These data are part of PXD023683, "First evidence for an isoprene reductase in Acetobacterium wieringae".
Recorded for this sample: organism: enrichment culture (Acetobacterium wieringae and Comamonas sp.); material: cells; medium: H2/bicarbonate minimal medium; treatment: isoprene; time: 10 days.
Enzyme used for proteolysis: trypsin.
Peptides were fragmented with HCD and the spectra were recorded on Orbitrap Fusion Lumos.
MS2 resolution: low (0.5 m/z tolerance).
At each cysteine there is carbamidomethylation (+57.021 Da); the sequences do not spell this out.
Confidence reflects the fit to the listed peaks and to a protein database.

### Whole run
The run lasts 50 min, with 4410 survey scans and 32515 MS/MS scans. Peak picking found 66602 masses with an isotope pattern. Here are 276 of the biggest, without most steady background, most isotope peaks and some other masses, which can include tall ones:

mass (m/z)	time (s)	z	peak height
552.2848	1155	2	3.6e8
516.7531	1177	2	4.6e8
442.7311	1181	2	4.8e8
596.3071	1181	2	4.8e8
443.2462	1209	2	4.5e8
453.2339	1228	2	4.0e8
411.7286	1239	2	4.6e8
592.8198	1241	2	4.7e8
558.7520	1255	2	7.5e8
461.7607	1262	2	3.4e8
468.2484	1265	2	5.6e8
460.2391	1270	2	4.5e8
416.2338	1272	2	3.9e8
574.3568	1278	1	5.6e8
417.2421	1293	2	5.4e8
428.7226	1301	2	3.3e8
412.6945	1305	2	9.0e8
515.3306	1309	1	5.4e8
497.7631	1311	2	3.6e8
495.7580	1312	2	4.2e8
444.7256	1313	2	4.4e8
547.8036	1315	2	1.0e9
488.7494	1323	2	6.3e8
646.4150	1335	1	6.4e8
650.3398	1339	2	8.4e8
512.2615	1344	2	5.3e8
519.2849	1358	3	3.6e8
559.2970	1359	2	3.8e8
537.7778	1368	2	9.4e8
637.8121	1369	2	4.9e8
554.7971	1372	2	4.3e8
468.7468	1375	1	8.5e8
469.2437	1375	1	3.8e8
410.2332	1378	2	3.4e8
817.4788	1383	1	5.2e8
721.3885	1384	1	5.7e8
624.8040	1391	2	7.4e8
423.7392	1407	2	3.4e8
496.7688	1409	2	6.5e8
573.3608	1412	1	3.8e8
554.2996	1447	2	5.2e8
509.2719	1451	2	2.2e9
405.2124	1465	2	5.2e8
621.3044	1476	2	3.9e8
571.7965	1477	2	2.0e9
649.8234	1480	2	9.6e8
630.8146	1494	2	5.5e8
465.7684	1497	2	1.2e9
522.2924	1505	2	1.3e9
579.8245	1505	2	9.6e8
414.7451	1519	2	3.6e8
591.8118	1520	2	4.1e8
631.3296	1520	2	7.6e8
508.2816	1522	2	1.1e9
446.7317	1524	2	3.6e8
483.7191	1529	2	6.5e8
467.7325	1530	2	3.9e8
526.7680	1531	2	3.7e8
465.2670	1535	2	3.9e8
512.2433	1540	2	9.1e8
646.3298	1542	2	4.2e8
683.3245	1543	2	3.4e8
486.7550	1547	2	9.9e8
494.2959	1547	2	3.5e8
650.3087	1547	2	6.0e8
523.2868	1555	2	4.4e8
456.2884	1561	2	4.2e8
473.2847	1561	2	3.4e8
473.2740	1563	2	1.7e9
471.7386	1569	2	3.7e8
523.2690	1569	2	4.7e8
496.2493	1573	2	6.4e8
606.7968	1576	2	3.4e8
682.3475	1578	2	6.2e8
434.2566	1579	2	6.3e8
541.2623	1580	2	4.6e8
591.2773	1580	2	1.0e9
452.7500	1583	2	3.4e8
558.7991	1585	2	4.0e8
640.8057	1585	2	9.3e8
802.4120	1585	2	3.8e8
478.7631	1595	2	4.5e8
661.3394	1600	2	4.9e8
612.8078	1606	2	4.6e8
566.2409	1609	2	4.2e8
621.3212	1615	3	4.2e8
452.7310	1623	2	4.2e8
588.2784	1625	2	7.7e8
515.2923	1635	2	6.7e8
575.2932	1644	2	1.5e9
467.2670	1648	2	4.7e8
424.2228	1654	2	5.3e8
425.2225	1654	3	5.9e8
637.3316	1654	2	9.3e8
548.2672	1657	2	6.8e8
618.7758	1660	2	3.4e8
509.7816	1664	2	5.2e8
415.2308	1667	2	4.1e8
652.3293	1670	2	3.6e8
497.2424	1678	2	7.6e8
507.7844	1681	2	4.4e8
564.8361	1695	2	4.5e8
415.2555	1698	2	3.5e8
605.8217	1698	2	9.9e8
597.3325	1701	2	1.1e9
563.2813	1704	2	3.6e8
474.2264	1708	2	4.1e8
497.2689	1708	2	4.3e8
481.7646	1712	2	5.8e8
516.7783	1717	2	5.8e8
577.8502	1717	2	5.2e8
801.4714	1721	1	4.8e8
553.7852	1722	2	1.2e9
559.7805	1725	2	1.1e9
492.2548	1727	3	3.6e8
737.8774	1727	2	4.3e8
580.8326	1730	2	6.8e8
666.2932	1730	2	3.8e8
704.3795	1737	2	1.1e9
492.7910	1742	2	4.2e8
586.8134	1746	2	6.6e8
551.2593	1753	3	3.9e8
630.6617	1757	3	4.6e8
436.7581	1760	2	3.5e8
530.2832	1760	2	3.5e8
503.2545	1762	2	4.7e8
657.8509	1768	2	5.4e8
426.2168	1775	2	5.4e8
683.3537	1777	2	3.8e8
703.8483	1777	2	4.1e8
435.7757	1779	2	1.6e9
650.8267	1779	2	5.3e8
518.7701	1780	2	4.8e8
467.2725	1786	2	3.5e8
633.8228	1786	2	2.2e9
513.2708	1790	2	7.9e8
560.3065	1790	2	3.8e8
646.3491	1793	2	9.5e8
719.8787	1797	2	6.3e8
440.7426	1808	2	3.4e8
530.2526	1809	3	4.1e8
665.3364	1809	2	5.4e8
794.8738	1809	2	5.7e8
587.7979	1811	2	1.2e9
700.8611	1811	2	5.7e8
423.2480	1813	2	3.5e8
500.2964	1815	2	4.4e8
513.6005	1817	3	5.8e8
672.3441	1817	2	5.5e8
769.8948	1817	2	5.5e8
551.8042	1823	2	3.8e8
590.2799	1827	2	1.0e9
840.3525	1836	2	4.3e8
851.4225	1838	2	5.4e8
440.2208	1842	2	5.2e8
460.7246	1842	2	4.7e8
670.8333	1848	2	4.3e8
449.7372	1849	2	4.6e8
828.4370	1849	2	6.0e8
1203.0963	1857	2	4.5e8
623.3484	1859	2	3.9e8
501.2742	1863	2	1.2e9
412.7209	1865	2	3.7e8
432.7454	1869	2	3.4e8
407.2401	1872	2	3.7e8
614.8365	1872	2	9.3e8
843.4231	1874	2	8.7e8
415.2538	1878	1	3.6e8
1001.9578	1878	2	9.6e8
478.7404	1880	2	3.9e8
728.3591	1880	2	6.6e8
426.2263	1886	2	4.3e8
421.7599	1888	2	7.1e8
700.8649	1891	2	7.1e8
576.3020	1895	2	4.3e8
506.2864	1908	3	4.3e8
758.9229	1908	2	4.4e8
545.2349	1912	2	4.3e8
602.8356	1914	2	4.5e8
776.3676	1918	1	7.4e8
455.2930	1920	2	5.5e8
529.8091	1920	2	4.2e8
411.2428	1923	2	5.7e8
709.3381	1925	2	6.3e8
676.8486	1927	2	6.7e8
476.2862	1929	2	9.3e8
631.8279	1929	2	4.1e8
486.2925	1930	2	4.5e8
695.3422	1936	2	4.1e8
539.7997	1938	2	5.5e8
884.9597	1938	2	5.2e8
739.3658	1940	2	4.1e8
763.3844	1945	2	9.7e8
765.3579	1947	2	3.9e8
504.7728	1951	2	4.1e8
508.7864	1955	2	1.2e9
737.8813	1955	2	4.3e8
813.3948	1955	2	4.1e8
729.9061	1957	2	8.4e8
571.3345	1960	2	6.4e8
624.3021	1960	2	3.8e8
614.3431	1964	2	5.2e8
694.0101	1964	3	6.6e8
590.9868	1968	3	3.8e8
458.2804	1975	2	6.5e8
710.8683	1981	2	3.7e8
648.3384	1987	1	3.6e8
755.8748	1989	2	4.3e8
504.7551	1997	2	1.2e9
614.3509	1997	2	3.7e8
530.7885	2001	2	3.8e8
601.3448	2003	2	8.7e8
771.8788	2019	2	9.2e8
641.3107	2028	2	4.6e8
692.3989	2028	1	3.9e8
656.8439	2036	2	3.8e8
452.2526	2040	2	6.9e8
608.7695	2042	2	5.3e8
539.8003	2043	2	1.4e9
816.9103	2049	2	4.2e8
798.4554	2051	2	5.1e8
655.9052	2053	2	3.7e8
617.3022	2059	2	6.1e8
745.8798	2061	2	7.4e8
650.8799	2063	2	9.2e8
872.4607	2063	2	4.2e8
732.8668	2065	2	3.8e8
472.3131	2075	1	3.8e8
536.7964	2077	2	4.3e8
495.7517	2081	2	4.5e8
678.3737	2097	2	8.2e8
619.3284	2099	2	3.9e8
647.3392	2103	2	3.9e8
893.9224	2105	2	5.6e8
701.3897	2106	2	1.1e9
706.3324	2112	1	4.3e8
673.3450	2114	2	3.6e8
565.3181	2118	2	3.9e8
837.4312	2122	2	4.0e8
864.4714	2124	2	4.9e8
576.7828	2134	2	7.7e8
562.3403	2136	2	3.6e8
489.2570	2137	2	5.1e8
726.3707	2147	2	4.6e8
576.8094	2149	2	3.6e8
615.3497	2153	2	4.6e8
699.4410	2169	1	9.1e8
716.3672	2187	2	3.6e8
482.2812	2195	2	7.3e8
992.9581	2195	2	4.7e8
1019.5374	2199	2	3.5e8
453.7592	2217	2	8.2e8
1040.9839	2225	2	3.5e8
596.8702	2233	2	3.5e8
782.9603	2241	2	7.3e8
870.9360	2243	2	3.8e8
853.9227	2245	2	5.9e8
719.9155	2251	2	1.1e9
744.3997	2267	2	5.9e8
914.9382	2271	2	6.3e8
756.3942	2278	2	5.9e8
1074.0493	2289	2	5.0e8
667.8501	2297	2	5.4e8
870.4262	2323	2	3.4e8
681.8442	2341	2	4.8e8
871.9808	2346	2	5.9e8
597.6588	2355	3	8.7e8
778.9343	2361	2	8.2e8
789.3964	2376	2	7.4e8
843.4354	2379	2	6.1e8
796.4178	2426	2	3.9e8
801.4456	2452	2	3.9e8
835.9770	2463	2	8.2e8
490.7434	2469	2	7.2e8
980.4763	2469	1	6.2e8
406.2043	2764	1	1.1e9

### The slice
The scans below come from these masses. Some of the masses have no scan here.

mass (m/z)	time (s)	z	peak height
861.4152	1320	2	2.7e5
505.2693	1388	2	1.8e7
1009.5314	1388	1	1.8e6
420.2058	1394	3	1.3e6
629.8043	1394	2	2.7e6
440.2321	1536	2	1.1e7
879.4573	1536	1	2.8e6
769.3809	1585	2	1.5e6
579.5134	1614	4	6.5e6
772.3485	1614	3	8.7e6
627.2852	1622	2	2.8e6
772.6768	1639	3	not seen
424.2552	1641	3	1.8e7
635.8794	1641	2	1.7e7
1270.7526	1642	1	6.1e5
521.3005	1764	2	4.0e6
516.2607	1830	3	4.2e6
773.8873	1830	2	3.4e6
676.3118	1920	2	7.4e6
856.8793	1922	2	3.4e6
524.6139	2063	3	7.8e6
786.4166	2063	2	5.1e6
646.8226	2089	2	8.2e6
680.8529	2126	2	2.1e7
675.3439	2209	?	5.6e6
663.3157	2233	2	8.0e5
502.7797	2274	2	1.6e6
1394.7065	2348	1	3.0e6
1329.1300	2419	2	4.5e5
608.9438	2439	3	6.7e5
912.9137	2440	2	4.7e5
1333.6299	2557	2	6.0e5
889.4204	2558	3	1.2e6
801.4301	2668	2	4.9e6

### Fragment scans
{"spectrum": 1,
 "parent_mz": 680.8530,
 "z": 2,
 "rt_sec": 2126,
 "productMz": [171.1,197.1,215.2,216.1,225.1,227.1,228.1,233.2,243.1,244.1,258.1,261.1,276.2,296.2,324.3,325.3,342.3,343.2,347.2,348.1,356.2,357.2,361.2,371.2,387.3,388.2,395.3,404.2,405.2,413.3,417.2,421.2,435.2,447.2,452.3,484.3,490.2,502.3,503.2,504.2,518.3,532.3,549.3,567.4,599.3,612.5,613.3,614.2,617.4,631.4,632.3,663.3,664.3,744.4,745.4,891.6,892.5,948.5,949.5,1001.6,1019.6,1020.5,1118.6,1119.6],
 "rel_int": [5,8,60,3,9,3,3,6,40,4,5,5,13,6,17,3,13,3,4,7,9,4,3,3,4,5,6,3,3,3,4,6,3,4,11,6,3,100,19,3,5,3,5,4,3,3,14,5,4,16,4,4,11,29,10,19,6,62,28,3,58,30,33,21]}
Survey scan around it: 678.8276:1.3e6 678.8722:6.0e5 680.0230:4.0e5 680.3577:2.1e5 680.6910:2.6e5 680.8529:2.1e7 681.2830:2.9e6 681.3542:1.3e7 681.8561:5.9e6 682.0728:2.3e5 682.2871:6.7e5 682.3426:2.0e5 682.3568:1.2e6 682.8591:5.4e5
Peaks accounted for: 276.2 (y2 +EK); 405.2 (y3 +E); 502.3 (y4 +P); 631.4 (y5 +E); 744.4 (y6 +L); 891.6 (y7 +F); 948.5 (y8 +G); 1019.6 (y9 +A); 1118.6 (y10 +V); 243.1 (b2 +EI); 342.3 (b3 +V); 413.3 (b4 +A); 617.4 (b6 +GF); 258.1 (y2-H2O); 387.3 (y3-H2O); 388.2 (y3-NH3); 484.3 (y4-H2O); 613.3 (y5-H2O); 225.1 (b2-H2O); 324.3 (b3-H2O); 395.3 (b4-H2O); 452.3 (b5-H2O); 599.3 (b6-H2O); 215.2 (a2); 503.2 (y4 isotope); 632.3 (y5 isotope); 745.4 (y6 isotope); 892.5 (y7 isotope); 949.5 (y8 isotope); 1020.5 (y9 isotope); 1119.6 (y10 isotope)
Call: EIVAGFLEPEEK [secure, 99%]

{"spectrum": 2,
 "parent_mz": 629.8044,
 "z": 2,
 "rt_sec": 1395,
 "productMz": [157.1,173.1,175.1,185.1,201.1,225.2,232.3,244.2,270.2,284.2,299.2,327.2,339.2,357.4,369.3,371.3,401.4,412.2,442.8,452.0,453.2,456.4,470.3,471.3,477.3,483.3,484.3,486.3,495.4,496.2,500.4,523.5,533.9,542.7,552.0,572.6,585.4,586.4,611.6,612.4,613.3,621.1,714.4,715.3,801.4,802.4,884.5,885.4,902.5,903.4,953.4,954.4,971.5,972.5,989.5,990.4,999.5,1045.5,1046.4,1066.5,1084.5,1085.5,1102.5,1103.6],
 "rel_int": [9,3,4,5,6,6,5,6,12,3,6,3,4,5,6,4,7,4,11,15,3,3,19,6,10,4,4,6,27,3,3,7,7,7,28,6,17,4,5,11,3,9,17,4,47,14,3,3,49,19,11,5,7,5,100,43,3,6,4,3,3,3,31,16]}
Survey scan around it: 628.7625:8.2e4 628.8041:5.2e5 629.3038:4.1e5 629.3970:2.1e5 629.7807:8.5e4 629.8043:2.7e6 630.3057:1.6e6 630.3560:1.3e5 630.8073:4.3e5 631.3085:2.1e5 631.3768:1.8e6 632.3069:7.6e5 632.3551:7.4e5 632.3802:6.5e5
Peaks accounted for: 175.1 (y1 +R); 232.3 (y2 +G); 369.3 (y3 +H); 470.3 (y4 +T); 585.4 (y5 +D); 714.4 (y6 +E); 801.4 (y7 +S); 401.4 (y7 2+); 902.5 (y8 +T); 452.0 (y8 2+); 989.5 (y9 +S); 495.4 (y9 2+); 1102.5 (y10 +L); 552.0 (y10 2+); 157.1 (b2 +GV); 270.2 (b3 +L); 357.4 (b4 +S); 1084.5 (b11); 884.5 (y8-H2O); 885.4 (y8-NH3); 442.8 (y8-H2O 2+); 971.5 (y9-H2O); 339.2 (b4-H2O); 1066.5 (b11-H2O); 999.5 (a10); 621.1 (precursor-H2O 2+); 471.3 (y4 isotope); 586.4 (y5 isotope); 715.3 (y6 isotope); 802.4 (y7 isotope); 903.4 (y8 isotope); 990.4 (y9 isotope); 1103.6 (y10 isotope)
Call: GVLSTSEDTHGR [secure, 99%]

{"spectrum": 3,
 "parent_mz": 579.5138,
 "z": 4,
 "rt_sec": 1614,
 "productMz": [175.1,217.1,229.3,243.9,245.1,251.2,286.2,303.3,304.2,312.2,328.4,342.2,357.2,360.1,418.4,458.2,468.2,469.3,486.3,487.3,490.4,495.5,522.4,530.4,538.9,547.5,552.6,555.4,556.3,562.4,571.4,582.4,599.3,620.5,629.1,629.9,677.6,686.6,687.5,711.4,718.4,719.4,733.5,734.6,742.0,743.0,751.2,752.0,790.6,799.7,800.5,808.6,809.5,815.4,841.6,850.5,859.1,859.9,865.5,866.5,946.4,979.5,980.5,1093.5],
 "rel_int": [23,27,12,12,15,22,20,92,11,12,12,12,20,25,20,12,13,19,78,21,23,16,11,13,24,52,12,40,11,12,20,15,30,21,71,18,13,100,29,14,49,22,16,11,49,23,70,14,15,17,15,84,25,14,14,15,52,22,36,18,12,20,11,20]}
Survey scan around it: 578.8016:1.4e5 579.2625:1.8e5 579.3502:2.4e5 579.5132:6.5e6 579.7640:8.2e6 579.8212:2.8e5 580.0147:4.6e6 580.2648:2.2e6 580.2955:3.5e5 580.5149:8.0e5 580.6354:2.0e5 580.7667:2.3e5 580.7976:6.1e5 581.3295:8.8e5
Peaks accounted for: 175.1 (y1 +R); 303.3 (y2 +K); 418.4 (y3 +D); 555.4 (y4 +H); 718.4 (y5 +Y); 865.5 (y6 +F); 979.5 (y7 +N); 490.4 (y7 2+); 1093.5 (y8 +N); 547.5 (y8 2+); 629.1 (y9 2+ +Y); 686.6 (y10 2+ +D); 751.2 (y11 2+ +E); 808.6 (y12 2+ +D); 859.1 (y13 2+ +T); 357.2 (b3 +NKN); 486.3 (b4 +E); 243.9 (b4 2+); 599.3 (b5 +L); 815.4 (b7 +TD); 530.4 (b9 2+ +ED); 286.2 (y2-NH3); 742.0 (y11-H2O 2+); 468.2 (b4-H2O); 469.3 (b4-NH3); 582.4 (b5-NH3); 571.4 (a5); 458.2 (a4 or y10 3+); 487.3 (b4 isotope); 556.3 (y4 isotope); 719.4 (y5 isotope); 866.5 (y6 isotope); 980.5 (y7 isotope)
Call: NKNELTDEDYNNFYHDKR [secure, 99%]

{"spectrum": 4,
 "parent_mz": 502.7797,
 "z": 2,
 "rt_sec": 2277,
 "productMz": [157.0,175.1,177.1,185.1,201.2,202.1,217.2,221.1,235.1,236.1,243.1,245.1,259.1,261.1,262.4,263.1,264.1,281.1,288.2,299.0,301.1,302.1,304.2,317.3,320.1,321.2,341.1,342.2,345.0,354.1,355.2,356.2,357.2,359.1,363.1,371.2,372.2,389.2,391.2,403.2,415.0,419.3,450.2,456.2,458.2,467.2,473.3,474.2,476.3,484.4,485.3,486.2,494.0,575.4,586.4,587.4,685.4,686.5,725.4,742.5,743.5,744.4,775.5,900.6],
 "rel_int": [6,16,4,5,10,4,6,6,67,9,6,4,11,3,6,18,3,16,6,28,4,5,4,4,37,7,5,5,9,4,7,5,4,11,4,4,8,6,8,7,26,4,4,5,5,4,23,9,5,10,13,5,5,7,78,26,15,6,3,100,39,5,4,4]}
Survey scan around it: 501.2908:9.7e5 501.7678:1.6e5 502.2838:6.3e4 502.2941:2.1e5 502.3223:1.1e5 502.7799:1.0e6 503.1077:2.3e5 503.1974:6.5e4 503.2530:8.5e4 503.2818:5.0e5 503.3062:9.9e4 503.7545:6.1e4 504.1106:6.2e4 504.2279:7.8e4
Peaks accounted for: 175.1 (y1 +R); 288.2 (y2 +L); 359.1 (y3 +A); 473.3 (y4 +N); 586.4 (y5 +L); 685.4 (y6 +V); 742.5 (y7 +G); 263.1 (b2 +DF); 320.1 (b3 +G); 419.3 (b4 +V); 245.1 (b2-H2O); 302.1 (b3-H2O); 235.1 (a2); 391.2 (a4); 474.2 (y4 isotope); 587.4 (y5 isotope); 686.5 (y6 isotope); 743.5 (y7 isotope)
Call: DFGVLNALR [secure, 99%]

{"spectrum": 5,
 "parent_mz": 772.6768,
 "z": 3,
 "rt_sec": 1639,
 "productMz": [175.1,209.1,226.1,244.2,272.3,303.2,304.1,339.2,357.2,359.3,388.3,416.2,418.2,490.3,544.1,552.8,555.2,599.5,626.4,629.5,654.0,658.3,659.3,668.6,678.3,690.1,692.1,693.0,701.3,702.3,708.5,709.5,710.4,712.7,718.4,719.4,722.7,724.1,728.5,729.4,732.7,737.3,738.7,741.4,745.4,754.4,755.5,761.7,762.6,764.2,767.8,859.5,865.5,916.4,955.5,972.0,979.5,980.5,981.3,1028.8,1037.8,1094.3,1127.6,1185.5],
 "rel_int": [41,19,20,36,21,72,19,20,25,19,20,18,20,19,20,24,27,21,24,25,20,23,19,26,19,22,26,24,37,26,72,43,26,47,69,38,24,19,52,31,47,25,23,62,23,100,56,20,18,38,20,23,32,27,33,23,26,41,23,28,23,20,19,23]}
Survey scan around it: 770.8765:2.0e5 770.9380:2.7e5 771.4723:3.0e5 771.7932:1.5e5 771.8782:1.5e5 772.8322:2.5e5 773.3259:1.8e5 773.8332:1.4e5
Compared with scan 3, this peptide measures about 0.98 Da heavier. Shared peaks include scan 3's y3, y4, y5, y6, y7, y7 2+, y9 2+ and y13 2+.
Peaks accounted for: 175.1 (y1 +R); 303.2 (y2 +K); 418.2 (y3 +D); 555.2 (y4 +H); 718.4 (y5 +Y); 865.5 (y6 +F); 979.5 (y7 +N); 490.3 (y7 2+); 629.5 (y9 2+ +YN(deam)); 859.5 (y13 2+); 980.5 (y15 2+ +EL); 654.0 (y15 3+); 1037.8 (y16 2+ +N); 692.1 (y16 3+); 357.2 (b3 +NKN); 701.3 (y5-NH3); 339.2 (b3-H2O); 916.4 (y14 2+ or a8); 719.4 (y5 isotope)
Call: NKNELTDEDYN(deam)NFYHDKR [probable, 95%]

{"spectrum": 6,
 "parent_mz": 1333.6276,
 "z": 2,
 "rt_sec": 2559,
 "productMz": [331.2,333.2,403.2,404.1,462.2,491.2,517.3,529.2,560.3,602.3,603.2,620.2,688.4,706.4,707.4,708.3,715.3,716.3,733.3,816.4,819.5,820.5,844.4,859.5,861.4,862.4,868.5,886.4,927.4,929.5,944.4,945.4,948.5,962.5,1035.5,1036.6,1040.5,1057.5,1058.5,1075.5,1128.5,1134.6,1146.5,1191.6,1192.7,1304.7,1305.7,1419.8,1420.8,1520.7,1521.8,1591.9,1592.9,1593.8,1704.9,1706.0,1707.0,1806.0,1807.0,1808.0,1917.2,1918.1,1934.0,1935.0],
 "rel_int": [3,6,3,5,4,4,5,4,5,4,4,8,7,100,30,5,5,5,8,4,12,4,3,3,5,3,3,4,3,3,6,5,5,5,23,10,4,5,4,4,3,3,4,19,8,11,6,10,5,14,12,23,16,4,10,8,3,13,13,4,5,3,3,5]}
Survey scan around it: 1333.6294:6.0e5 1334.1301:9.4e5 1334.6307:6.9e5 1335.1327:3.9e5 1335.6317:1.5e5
Peaks accounted for: 333.2 (y3 +GEK); 462.2 (y4 +E); 706.4 (y6 +PF); 819.5 (y7 +I); 948.5 (y8 +E); 1035.5 (y9 +S); 1134.6 (y10 +V); 1191.6 (y11 +G); 1304.7 (y12 +L); 1419.8 (y13 +D); 1520.7 (y14 +T); 1591.9 (y15 +A); 1704.9 (y16 +L); 1806.0 (y17 +T); 1934.0 (y18 +Q); 331.2 (b3 +SEN); 491.2 (b4 +C); 620.2 (b5 +E); 733.3 (b6 +L); 861.4 (b7 +Q); 962.5 (b8 +T); 1075.5 (b9 +L); 1146.5 (b10 +A); 688.4 (y6-H2O); 602.3 (b5-H2O); 715.3 (b6-H2O); 716.3 (b6-NH3); 844.4 (b7-NH3); 944.4 (b8-H2O); 1057.5 (b9-H2O); 1128.5 (b10-H2O); 707.4 (y6 isotope); 820.5 (y7 isotope); 862.4 (b7 isotope); 1036.6 (y9 isotope); 1192.7 (y11 isotope); 1305.7 (y12 isotope); 1420.8 (y13 isotope); 1521.8 (y14 isotope); 1592.9 (y15 isotope); 1706.0 (y16 isotope); 1807.0 (y17 isotope)
Call: SENCELQTLATDLGVSEIPFEGEK [secure, 99%]

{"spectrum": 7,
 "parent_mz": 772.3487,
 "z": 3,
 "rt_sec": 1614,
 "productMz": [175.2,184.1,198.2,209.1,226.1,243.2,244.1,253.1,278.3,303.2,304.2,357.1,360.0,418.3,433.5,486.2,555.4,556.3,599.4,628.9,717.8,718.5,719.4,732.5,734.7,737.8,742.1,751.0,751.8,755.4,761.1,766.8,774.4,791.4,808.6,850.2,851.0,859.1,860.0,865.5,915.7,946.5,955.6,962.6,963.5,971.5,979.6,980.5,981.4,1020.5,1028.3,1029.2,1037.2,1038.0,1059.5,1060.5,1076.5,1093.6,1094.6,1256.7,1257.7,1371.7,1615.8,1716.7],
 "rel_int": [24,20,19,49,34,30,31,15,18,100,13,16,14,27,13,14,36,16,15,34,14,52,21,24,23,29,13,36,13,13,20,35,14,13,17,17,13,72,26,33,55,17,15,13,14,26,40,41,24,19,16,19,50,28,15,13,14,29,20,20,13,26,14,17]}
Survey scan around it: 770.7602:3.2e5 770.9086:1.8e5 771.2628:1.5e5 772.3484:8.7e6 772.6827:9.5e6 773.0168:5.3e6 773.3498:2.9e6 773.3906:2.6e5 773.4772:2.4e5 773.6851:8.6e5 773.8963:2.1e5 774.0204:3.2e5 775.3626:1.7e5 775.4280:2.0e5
The same neutral mass as scan 3, in a different charge state and at about the same time. Recurring here: that scan's y5, y6, y7, y8, y9 2+, y11 2+, y12 2+ and y13 2+.
Peaks accounted for: 175.2 (y1 +R); 303.2 (y2 +K); 418.3 (y3 +D); 555.4 (y4 +H); 278.3 (y4 2+); 718.5 (y5 +Y); 360.0 (y5 2+); 865.5 (y6 +F); 433.5 (y6 2+); 979.6 (y7 +N); 1093.6 (y8 +N); 1256.7 (y9 +Y); 628.9 (y9 2+); 1371.7 (y10 +D); 751.0 (y11 2+ +E); 1615.8 (y12 +D); 808.6 (y12 2+); 1716.7 (y13 +T); 859.1 (y13 2+); 915.7 (y14 2+ +L); 1037.2 (y16 2+ +NE); 734.7 (y17 3+ +K); 243.2 (b2 +NK); 357.1 (b3 +N); 486.2 (b4 +E); 244.1 (b4 2+); 599.4 (b5 +L); 1059.5 (b9); 1076.5 (y8-NH3); 850.2 (y13-H2O 2+); 226.1 (b2-NH3); 556.3 (y4 isotope); 719.4 (y5 isotope); 1060.5 (b9 isotope); 1094.6 (y8 isotope); 1257.7 (y9 isotope)
Call: NKNELTDEDYNNFYHDKR [secure, 99%]

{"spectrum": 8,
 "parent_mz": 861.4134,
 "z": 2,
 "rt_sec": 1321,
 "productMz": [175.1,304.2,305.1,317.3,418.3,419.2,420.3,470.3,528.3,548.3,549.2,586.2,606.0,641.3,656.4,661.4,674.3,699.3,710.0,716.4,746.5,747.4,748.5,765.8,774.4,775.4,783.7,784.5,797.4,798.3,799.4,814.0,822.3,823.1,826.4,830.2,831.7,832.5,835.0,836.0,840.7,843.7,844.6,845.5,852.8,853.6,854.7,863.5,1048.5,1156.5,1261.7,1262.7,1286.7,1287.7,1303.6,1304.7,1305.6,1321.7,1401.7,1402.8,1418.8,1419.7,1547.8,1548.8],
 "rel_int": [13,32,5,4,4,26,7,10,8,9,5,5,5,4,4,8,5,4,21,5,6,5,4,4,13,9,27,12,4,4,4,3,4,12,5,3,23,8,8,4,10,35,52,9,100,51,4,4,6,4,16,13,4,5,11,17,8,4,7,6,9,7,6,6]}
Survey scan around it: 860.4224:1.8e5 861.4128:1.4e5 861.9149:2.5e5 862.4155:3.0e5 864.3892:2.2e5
Peaks accounted for: 175.1 (y1 +R); 304.2 (y2 +E); 419.2 (y3 +N(deam)); 674.3 (y5 +VR); 548.3 (b4); 1048.5 (b8); 1303.6 (b10 +VR); 1418.8 (b11 +N(deam)); 710.0 (b11 2+); 1547.8 (b12 +E); 656.4 (y5-H2O); 1156.5 (y9-H2O); 774.4 (b6-NH3); 1286.7 (b10-NH3); 1401.7 (b11-NH3); 852.8 (precursor-H2O 2+); 420.3 (y3 isotope); 1402.8 (b11-NH3 isotope); 1419.7 (b11 isotope); 1548.8 (b12 isotope)
Call: YLRDENQEVRN(deam)ER [favoured, 65%]

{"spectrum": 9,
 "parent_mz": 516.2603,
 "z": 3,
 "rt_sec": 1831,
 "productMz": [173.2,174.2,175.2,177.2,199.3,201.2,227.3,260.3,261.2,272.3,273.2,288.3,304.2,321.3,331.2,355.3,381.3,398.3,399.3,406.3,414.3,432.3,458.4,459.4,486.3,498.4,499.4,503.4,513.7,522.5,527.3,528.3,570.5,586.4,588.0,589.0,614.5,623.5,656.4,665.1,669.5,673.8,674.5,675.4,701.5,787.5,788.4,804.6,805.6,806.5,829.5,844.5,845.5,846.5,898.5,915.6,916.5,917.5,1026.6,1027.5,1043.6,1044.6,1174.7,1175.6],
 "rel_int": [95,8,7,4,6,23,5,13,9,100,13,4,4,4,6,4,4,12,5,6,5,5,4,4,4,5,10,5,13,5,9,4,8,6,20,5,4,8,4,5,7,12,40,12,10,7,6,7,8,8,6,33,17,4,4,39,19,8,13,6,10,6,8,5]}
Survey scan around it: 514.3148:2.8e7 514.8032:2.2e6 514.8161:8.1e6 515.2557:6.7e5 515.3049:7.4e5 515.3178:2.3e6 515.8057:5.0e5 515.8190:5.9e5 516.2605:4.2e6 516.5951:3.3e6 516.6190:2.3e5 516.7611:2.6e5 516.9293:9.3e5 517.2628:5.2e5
Peaks accounted for: 261.2 (y2 +NK); 398.3 (y3 +H); 527.3 (y4 +E); 674.5 (y5 +F); 787.5 (y6 +I); 844.5 (y7 +G); 915.6 (y8 +A); 458.4 (y8 2+); 1043.6 (y9 +Q); 522.5 (y9 2+); 1174.7 (y10 +M); 588.0 (y10 2+); 623.5 (y11 2+ +A); 673.8 (y12 2+ +T); 201.2 (b2 +TV); 656.4 (y5-H2O); 1026.6 (y9-NH3); 355.3 (b4-H2O); 486.3 (b5-H2O); 173.2 (a2); 528.3 (y4 isotope); 675.4 (y5 isotope); 845.5 (y7 isotope); 916.5 (y8 isotope); 1027.5 (y9-NH3 isotope); 1044.6 (y9 isotope); 1175.6 (y10 isotope)
Call: TVTAMQAGIFEHNK [secure, 99%]

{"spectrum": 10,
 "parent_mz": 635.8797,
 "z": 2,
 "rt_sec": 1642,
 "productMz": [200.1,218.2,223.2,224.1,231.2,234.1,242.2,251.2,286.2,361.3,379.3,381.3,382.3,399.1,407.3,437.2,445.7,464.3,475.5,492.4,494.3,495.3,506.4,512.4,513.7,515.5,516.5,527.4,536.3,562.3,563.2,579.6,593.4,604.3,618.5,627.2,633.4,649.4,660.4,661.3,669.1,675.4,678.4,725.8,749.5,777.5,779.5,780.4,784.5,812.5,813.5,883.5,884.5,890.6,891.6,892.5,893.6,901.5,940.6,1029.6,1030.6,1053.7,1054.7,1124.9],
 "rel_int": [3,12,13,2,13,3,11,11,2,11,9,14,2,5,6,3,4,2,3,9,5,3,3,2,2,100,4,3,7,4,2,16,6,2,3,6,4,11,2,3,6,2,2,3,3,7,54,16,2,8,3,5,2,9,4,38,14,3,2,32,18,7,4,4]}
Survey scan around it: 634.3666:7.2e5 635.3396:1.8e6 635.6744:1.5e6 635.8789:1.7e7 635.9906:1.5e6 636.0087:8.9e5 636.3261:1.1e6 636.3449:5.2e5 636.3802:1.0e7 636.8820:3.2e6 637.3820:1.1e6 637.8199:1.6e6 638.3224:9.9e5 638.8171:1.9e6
Peaks accounted for: 218.2 (y2 +AK); 381.3 (y3 +Y); 494.3 (y4 +L); 593.4 (y5 +V); 779.5 (y7 +GE); 892.5 (y8 +I); 1029.6 (y9 +H); 515.5 (y9 2+); 579.6 (y10 2+ +K); 242.2 (b2 +LK); 379.3 (b3 +H); 492.4 (b4 +I); 678.4 (b6 +GE); 777.5 (b7 +V); 890.6 (b8 +L); 1053.7 (b9 +Y); 200.1 (y2-H2O); 361.3 (b3-H2O); 660.4 (b6-H2O); 464.3 (a4); 749.5 (a7); 382.3 (y3 isotope); 780.4 (y7 isotope); 891.6 (b8 isotope); 893.6 (y8 isotope); 1030.6 (y9 isotope); 1054.7 (b9 isotope)
Call: LKHIGEVLYAK [secure, 99%]

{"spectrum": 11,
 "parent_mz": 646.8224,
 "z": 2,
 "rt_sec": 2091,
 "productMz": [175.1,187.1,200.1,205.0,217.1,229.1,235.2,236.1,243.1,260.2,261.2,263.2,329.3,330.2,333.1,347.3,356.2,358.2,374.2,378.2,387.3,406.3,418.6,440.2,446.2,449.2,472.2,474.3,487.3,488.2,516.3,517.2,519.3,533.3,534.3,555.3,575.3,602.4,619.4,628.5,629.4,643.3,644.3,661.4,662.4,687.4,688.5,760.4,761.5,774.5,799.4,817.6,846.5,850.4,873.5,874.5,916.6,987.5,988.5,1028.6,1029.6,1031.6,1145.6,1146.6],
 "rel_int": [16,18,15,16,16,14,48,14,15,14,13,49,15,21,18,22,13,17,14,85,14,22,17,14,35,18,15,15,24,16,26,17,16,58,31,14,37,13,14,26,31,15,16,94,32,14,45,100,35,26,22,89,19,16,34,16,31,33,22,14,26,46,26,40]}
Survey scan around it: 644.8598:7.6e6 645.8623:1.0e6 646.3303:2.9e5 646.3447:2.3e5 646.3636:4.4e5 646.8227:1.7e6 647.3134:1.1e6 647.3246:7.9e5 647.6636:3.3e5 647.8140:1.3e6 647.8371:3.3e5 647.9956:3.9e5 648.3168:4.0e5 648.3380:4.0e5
Peaks accounted for: 175.1 (y1 +R); 347.3 (y3 +GD); 661.4 (y5 +QW); 760.4 (y6 +V); 873.5 (y7 +L); 987.5 (y8 +N); 1145.6 (y10 +GT); 205.0 (b2 +FG); 330.2 (y3-NH3); 643.3 (y5-H2O); 644.3 (y5-NH3); 187.1 (b2-H2O); 516.3 (b5-NH3 or y4-NH3); 533.3 (y4 or b5); 662.4 (y5 isotope); 761.5 (y6 isotope); 874.5 (y7 isotope); 988.5 (y8 isotope)
Call: FGTNLVQWGDR [secure, 99%]

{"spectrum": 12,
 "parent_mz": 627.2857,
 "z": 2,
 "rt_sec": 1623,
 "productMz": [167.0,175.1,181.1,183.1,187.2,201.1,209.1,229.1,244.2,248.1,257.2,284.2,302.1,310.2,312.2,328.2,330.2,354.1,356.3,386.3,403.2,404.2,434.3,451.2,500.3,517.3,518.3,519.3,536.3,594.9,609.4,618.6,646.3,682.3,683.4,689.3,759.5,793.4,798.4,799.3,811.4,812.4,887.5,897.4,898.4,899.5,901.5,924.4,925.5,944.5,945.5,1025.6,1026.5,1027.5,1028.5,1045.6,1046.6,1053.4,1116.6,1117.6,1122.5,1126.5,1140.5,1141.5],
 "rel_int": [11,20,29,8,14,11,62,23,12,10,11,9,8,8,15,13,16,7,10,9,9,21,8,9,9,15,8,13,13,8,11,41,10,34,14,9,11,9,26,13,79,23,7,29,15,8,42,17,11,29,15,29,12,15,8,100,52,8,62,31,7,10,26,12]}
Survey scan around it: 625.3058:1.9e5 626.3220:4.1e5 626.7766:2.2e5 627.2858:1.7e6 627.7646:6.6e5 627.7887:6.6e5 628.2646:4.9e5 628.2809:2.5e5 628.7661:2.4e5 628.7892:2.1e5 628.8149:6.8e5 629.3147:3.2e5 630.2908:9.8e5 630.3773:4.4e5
Peaks accounted for: 175.1 (y1 +R); 404.2 (y3 +ND); 519.3 (y4 +D); 682.3 (y5 +Y); 811.4 (y6 +E); 924.4 (y7 +I); 1025.6 (y8 +T); 1140.5 (y9 +D); 229.1 (b2 +ID); 330.2 (b3 +T); 386.3 (y3-H2O); 1122.5 (y9-H2O); 312.2 (b3-H2O); 201.1 (a2); 618.6 (precursor-H2O 2+); 683.4 (y5 isotope); 812.4 (y6 isotope); 925.5 (y7 isotope); 1026.5 (y8 isotope); 1141.5 (y9 isotope)
Call: IDTIEYDNDR [secure, 99%]

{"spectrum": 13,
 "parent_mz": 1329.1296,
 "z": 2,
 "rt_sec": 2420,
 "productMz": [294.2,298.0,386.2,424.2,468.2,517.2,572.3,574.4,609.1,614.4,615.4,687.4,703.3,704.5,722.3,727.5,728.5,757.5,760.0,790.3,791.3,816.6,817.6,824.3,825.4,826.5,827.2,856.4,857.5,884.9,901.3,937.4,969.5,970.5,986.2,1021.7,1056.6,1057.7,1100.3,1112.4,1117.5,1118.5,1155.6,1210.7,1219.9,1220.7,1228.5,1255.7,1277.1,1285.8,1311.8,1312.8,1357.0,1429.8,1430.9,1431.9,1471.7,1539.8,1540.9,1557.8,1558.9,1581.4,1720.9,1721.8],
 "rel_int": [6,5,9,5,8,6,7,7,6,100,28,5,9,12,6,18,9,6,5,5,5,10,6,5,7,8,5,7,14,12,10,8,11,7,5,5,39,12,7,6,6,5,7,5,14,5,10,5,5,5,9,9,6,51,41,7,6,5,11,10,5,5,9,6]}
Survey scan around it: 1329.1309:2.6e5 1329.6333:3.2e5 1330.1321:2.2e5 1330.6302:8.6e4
Peaks accounted for: nothing assigned
Call: no confident match

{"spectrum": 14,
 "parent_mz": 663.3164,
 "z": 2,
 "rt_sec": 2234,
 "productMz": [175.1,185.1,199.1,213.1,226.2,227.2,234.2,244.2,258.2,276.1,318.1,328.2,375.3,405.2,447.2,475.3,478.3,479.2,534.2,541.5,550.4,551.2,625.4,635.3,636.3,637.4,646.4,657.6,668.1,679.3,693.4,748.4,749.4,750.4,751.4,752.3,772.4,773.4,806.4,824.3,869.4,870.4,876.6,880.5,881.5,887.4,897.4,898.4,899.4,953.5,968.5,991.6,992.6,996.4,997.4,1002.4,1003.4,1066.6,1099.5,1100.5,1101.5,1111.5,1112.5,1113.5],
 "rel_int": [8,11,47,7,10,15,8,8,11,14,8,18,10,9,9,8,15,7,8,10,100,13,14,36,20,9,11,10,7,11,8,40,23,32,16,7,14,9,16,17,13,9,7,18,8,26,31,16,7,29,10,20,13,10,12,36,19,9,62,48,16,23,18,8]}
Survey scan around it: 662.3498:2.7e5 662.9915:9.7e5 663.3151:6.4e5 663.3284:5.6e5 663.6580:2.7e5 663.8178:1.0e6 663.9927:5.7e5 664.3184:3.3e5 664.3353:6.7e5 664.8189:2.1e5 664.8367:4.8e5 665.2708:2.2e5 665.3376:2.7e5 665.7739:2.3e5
Peaks accounted for: 276.1 (y2 +EK); 478.3 (y4 +SD); 625.4 (y5 +F); 772.4 (y6 +F); 887.4 (y7 +D); 1002.4 (y8 +D); 1099.5 (y9 +P); 550.4 (y9 2+); 227.2 (b2 +LL); 258.2 (y2-H2O); 869.4 (y7-H2O); 199.1 (a2); 870.4 (y7-H2O isotope); 1003.4 (y8 isotope); 1100.5 (y9 isotope)
Call: LLPDDFFSDEK [secure, 98%]

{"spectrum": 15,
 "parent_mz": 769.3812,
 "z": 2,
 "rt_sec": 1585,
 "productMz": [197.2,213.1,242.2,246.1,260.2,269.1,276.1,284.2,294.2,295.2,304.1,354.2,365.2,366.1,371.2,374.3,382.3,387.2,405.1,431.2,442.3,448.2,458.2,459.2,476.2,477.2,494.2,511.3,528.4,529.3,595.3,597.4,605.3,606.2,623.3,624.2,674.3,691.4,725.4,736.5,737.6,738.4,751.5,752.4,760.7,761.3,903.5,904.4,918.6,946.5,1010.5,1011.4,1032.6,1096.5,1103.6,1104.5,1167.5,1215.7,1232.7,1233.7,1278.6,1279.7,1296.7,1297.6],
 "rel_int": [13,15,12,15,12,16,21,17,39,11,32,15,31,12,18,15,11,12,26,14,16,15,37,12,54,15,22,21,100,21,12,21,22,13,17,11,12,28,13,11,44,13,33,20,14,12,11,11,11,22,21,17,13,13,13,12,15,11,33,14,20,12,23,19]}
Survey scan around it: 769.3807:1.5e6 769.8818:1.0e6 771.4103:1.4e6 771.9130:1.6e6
Peaks accounted for: 260.2 (y2 +IK); 374.3 (y3 +N); 431.2 (y4 +G); 528.4 (y5 +P); 691.4 (y6 +Y); 1096.5 (y9 +EM(ox)E); 1167.5 (y10 +A); 1296.7 (y11 +E); 242.2 (b2 +KI); 371.2 (b3 +E); 442.3 (b4 +A); 1010.5 (b8); 1278.6 (b11 +PGN); 511.3 (y5-NH3); 354.2 (b3-NH3); 760.7 (precursor-H2O 2+); 529.3 (y5 isotope); 1279.7 (b11 isotope); 1297.6 (y11 isotope)
Call: KIEAEM(ox)EYPGNIK [secure, 99%]

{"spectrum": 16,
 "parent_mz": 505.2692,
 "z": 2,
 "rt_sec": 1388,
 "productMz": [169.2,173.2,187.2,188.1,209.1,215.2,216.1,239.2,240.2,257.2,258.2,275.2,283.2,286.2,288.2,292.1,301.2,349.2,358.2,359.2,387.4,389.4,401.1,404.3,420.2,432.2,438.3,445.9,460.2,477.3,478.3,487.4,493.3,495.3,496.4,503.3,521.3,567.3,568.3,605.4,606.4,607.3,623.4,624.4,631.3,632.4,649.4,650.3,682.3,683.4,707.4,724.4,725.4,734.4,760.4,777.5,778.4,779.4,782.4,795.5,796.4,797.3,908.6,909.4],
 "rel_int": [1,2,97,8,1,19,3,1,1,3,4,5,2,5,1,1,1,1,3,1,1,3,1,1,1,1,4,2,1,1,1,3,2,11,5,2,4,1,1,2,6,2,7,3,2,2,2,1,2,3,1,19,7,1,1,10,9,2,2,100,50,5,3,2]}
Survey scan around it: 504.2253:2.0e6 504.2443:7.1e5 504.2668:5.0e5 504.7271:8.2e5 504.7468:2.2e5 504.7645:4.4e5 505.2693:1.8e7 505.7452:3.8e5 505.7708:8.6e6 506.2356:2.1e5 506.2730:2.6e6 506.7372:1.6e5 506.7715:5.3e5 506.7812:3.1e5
Peaks accounted for: 275.2 (y2 +QK); 438.3 (y3 +Y); 495.3 (y4 +G); 623.4 (y5 +Q); 724.4 (y6 +T); 795.5 (y7 +A); 908.6 (y8 +I); 215.2 (b2 +TI); 286.2 (b3 +A); 257.2 (y2-H2O); 605.4 (y5-H2O); 606.4 (y5-NH3); 777.5 (y7-H2O); 187.2 (a2); 487.4 (a5); 607.3 (y5-NH3 isotope); 624.4 (y5 isotope); 725.4 (y6 isotope); 796.4 (y7 isotope)
Call: TIATQGYQK [secure, 99%]

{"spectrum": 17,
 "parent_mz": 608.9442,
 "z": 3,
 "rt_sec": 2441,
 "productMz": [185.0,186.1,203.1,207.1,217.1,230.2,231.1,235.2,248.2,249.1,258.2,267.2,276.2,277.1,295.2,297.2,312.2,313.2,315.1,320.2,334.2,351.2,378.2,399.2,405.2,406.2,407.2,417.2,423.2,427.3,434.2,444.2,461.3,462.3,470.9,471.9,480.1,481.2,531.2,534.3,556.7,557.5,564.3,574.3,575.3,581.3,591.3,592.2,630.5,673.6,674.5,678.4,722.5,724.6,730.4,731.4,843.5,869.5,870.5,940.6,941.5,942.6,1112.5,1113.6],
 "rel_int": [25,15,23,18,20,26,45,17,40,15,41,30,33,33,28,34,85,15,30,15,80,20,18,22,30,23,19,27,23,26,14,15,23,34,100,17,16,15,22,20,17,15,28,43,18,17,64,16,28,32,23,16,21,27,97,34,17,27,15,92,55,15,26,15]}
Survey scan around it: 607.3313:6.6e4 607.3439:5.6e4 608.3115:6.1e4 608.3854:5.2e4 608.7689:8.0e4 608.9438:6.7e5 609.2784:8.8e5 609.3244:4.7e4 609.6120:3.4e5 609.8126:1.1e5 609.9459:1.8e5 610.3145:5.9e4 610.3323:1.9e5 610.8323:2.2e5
Peaks accounted for: 312.2 (y2 +HR); 427.3 (y3 +D); 574.3 (y4 +F); 730.4 (y6 +GV); 843.5 (y7 +L); 940.6 (y8 +P); 470.9 (y8 2+); 1112.5 (y10 +GD); 630.5 (y11 2+ +F); 724.6 (y13 2+ +TS); 231.1 (b2 +DD); 378.2 (b3 +F); 295.2 (y2-NH3); 434.2 (b8-H2O 2+); 203.1 (a2); 575.3 (y4 isotope); 731.4 (y6 isotope); 941.5 (y8 isotope); 1113.6 (y10 isotope)
Call: DDFTSFGDPLGVFDHR [secure, 99%]

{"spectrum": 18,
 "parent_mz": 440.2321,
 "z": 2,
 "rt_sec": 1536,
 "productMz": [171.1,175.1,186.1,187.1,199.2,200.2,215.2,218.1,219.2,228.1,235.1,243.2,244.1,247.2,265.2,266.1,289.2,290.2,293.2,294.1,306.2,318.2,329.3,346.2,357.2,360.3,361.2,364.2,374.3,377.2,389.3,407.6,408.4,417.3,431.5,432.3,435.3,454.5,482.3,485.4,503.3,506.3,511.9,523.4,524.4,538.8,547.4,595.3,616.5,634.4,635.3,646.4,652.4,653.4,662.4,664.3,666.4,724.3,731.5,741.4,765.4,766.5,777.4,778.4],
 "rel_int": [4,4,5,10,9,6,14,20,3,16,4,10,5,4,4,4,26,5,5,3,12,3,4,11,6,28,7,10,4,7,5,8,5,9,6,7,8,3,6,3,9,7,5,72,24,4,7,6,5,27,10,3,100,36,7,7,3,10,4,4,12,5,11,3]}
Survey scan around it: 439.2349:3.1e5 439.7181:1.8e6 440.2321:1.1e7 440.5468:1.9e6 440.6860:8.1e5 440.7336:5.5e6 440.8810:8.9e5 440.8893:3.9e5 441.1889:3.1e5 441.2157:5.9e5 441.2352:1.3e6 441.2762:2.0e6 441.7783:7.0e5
Peaks accounted for: 218.1 (y2 +AK); 289.2 (y3 +A); 360.3 (y4 +A); 523.4 (y5 +Y); 652.4 (y6 +E); 765.4 (y7 +L); 228.1 (b3 +GGL); 357.2 (b4 +E); 662.4 (b7 +YAA); 506.3 (y5-NH3); 634.4 (y6-H2O or a7); 361.2 (y4 isotope); 524.4 (y5 isotope); 653.4 (y6 isotope); 766.5 (y7 isotope)
Call: GGLEYAAAK [secure, 98%]

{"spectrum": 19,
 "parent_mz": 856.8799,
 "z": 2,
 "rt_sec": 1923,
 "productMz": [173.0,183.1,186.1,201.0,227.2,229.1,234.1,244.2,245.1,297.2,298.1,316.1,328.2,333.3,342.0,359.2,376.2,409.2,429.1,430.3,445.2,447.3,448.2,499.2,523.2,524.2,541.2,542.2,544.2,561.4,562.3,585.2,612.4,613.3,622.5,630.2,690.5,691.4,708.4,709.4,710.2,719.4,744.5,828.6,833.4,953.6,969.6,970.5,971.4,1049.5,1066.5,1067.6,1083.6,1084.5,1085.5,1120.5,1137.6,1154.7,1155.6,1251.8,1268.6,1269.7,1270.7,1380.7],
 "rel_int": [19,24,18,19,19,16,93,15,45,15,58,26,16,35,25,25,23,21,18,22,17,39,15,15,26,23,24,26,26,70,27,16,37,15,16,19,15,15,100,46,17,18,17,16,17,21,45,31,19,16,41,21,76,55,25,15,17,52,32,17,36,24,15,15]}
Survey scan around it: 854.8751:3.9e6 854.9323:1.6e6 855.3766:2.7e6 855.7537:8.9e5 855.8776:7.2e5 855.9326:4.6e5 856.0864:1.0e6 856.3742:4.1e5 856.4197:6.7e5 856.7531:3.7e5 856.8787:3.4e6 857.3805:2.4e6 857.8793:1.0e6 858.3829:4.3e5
Peaks accounted for: 234.1 (y2 +SK); 333.3 (y3 +V); 447.3 (y4 +N); 561.4 (y5 +N); 708.4 (y6 +F); 969.6 (y8 +NF); 1083.6 (y9 +N); 1154.7 (y10 +A); 1268.6 (y11 +N); 201.0 (b2 +EA); 316.1 (b3 +D); 445.2 (b4 +E); 630.2 (b6 +NA); 430.3 (y4-NH3); 544.2 (y5-NH3); 1066.5 (y9-NH3); 1137.6 (y10-NH3); 183.1 (b2-H2O); 298.1 (b3-H2O); 541.2 (b5-H2O); 542.2 (b5-NH3); 690.5 (y6-H2O or y12-H2O 2+); 1380.7 (b12 or y12-NH3); 448.2 (y4 isotope); 562.3 (y5 isotope); 709.4 (y6 isotope); 970.5 (y8 isotope); 1067.6 (y9-NH3 isotope); 1084.5 (y9 isotope); 1155.6 (y10 isotope); 1269.7 (y11 isotope)
Call: EADENANNFFNNVSK [secure, 99%]

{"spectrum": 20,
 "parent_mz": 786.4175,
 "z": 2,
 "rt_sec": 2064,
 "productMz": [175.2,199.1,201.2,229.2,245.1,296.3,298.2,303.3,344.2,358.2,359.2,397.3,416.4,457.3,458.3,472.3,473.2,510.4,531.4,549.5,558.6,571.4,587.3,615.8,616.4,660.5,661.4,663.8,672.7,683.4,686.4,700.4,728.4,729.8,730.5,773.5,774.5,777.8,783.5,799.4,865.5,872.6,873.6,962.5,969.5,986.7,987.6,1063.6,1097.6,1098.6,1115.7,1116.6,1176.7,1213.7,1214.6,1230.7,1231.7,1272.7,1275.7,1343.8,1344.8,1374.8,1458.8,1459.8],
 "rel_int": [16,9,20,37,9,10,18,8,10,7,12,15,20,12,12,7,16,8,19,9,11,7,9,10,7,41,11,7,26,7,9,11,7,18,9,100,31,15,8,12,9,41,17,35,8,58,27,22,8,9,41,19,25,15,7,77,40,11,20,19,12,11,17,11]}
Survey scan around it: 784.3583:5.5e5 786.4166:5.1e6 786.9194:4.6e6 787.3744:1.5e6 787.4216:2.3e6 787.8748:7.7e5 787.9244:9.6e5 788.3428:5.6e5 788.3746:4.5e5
Peaks accounted for: 175.2 (y1 +R); 303.3 (y2 +K); 416.4 (y3 +I); 531.4 (y4 +D); 660.5 (y5 +E); 773.5 (y6 +I); 872.6 (y7 +V); 986.7 (y8 +N); 1115.7 (y9 +E); 558.6 (y9 2+); 1230.7 (y10 +D); 615.8 (y10 2+); 1343.8 (y11 +I); 672.7 (y11 2+); 1458.8 (y12 +D); 229.2 (b2 +ID); 457.3 (b4 +ID); 700.4 (b6 +EN); 799.4 (b7 +V); 969.5 (y8-NH3); 1097.6 (y9-H2O); 1098.6 (y9-NH3); 549.5 (y9-H2O 2+); 1213.7 (y10-NH3); 683.4 (b6-NH3); 201.2 (a2); 777.8 (precursor-H2O 2+); 661.4 (y5 isotope); 774.5 (y6 isotope); 873.6 (y7 isotope); 987.6 (y8 isotope); 1116.6 (y9 isotope); 1214.6 (y10-NH3 isotope); 1231.7 (y10 isotope); 1344.8 (y11 isotope); 1459.8 (y12 isotope)
Call: IDIDENVIEDIKR [secure, 99%]

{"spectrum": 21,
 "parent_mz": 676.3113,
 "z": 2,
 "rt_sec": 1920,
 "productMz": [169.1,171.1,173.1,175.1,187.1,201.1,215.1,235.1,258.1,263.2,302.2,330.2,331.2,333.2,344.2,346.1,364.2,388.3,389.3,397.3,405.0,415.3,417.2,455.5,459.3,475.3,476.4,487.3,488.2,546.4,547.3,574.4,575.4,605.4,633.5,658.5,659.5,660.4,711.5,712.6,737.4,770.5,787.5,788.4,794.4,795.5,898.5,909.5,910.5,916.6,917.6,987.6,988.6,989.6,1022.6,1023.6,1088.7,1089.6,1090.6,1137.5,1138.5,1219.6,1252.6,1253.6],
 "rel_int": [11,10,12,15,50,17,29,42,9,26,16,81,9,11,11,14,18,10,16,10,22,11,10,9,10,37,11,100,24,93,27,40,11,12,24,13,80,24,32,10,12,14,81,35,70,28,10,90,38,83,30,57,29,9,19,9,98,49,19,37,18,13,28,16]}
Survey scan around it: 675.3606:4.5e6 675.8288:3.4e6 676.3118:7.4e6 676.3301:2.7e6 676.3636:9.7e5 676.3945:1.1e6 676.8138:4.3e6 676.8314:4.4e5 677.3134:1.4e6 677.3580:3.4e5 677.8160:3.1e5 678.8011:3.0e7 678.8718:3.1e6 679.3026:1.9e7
Peaks accounted for: 333.2 (y2 +WK); 487.3 (y4 +PG); 574.4 (y5 +S); 737.4 (y6 +Y); 794.4 (y7 +G); 909.5 (y8 +D); 455.5 (y8 2+); 1022.6 (y9 +L); 1137.5 (y10 +D); 1252.6 (y11 +D); 215.1 (b2 +VD); 330.2 (b3 +D); 187.1 (a2); 302.2 (a3); 415.3 (a4); 488.2 (y4 isotope); 575.4 (y5 isotope); 795.5 (y7 isotope); 910.5 (y8 isotope); 1023.6 (y9 isotope); 1138.5 (y10 isotope); 1253.6 (y11 isotope)
Call: VDDLDGYSPGWK [secure, 99%]

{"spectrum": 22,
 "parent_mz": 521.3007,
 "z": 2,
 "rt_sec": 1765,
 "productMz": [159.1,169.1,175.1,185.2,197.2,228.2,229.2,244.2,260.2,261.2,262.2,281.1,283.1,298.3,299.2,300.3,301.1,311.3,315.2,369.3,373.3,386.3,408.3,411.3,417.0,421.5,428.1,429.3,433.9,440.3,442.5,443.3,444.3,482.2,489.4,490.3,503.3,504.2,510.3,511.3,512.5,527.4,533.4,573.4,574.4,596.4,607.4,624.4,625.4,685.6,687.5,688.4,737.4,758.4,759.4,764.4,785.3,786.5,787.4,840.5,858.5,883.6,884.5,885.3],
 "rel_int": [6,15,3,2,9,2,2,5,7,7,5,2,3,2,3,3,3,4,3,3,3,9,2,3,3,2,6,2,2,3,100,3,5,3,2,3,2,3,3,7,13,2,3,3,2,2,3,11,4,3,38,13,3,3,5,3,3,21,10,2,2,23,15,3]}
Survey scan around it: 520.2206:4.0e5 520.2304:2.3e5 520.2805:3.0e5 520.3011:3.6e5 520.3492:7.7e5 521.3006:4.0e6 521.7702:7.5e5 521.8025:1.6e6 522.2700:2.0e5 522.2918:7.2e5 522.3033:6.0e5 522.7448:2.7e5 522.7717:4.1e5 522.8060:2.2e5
Peaks accounted for: 260.2 (y2 +IK); 373.3 (y3 +L); 444.3 (y4 +A); 573.4 (y5 +E); 687.5 (y6 +N); 786.5 (y7 +V); 883.6 (y8 +P); 442.5 (y8 2+); 159.1 (b2 +GT); 764.4 (b8-H2O); 228.2 (a3); 512.5 (precursor-H2O 2+); 688.4 (y6 isotope); 787.4 (y7 isotope); 884.5 (y8 isotope)
Call: GTPVNEALIK [probable, 95%]

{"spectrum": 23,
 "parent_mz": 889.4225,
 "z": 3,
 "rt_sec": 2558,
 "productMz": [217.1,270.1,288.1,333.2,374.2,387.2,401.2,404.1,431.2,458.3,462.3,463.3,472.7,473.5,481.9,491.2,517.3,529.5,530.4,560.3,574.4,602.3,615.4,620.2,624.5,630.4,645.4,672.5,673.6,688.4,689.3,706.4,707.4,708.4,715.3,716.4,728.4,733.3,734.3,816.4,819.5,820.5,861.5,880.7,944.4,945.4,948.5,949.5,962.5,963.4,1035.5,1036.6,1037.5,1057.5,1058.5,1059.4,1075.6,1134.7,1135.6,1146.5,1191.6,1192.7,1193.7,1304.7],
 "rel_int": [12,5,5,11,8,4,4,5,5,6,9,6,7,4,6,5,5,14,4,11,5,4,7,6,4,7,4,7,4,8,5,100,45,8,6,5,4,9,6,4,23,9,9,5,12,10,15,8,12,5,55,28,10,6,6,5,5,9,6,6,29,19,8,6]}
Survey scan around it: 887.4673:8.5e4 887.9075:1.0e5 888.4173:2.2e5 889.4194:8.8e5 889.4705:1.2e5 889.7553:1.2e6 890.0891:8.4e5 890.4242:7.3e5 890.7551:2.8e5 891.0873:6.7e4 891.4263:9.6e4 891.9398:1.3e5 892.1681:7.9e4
The same neutral mass as scan 6, in a different charge state and at about the same time. The peaks in common include scan 6's y4, y6, y7, y8, y9, y10, y11 and y12.
Peaks accounted for: 333.2 (y3 +GEK); 462.3 (y4 +E); 706.4 (y6 +PF); 819.5 (y7 +I); 948.5 (y8 +E); 1035.5 (y9 +S); 1134.7 (y10 +V); 1191.6 (y11 +G); 1304.7 (y12 +L); 217.1 (b2 +SE); 491.2 (b4 +NC); 620.2 (b5 +E); 733.3 (b6 +L); 861.5 (b7 +Q); 962.5 (b8 +T); 1075.6 (b9 +L); 1146.5 (b10 +A); 816.4 (b15 2+); 688.4 (y6-H2O); 602.3 (b5-H2O); 715.3 (b6-H2O); 944.4 (b8-H2O); 1057.5 (b9-H2O); 1058.5 (b9-NH3); 707.4 (y6 isotope); 734.3 (b6 isotope); 820.5 (y7 isotope); 949.5 (y8 isotope); 963.4 (b8 isotope); 1036.6 (y9 isotope); 1059.4 (b9-NH3 isotope); 1135.6 (y10 isotope); 1192.7 (y11 isotope)
Call: SENCELQTLATDLGVSEIPFEGEK [secure, 99%]

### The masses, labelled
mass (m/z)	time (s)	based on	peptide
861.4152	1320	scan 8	YLRDENQEVRN(deam)ER (uncertain)
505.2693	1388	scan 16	TIATQGYQK
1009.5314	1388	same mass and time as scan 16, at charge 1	TIATQGYQK
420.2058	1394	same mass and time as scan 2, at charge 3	GVLSTSEDTHGR
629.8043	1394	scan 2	GVLSTSEDTHGR
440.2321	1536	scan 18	GGLEYAAAK
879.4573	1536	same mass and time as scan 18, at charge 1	GGLEYAAAK
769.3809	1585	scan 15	KIEAEM(ox)EYPGNIK
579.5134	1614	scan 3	NKNELTDEDYNNFYHDKR
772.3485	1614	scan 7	NKNELTDEDYNNFYHDKR
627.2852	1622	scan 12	IDTIEYDNDR
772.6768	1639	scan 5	NKNELTDEDYN(deam)NFYHDKR
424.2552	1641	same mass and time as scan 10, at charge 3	LKHIGEVLYAK
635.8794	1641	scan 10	LKHIGEVLYAK
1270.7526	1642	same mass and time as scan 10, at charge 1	LKHIGEVLYAK
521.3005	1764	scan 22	GTPVNEALIK
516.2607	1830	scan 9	TVTAMQAGIFEHNK
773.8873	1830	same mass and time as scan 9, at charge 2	TVTAMQAGIFEHNK
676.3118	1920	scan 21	VDDLDGYSPGWK
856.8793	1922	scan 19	EADENANNFFNNVSK
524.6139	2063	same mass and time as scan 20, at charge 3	IDIDENVIEDIKR
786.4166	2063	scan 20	IDIDENVIEDIKR
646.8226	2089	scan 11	FGTNLVQWGDR
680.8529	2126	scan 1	EIVAGFLEPEEK
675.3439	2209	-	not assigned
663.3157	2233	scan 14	LLPDDFFSDEK
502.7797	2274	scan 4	DFGVLNALR
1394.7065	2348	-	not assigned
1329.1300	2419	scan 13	not assigned
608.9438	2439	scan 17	DDFTSFGDPLGVFDHR
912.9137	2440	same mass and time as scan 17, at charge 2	DDFTSFGDPLGVFDHR
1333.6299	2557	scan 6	SENCELQTLATDLGVSEIPFEGEK
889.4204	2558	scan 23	SENCELQTLATDLGVSEIPFEGEK
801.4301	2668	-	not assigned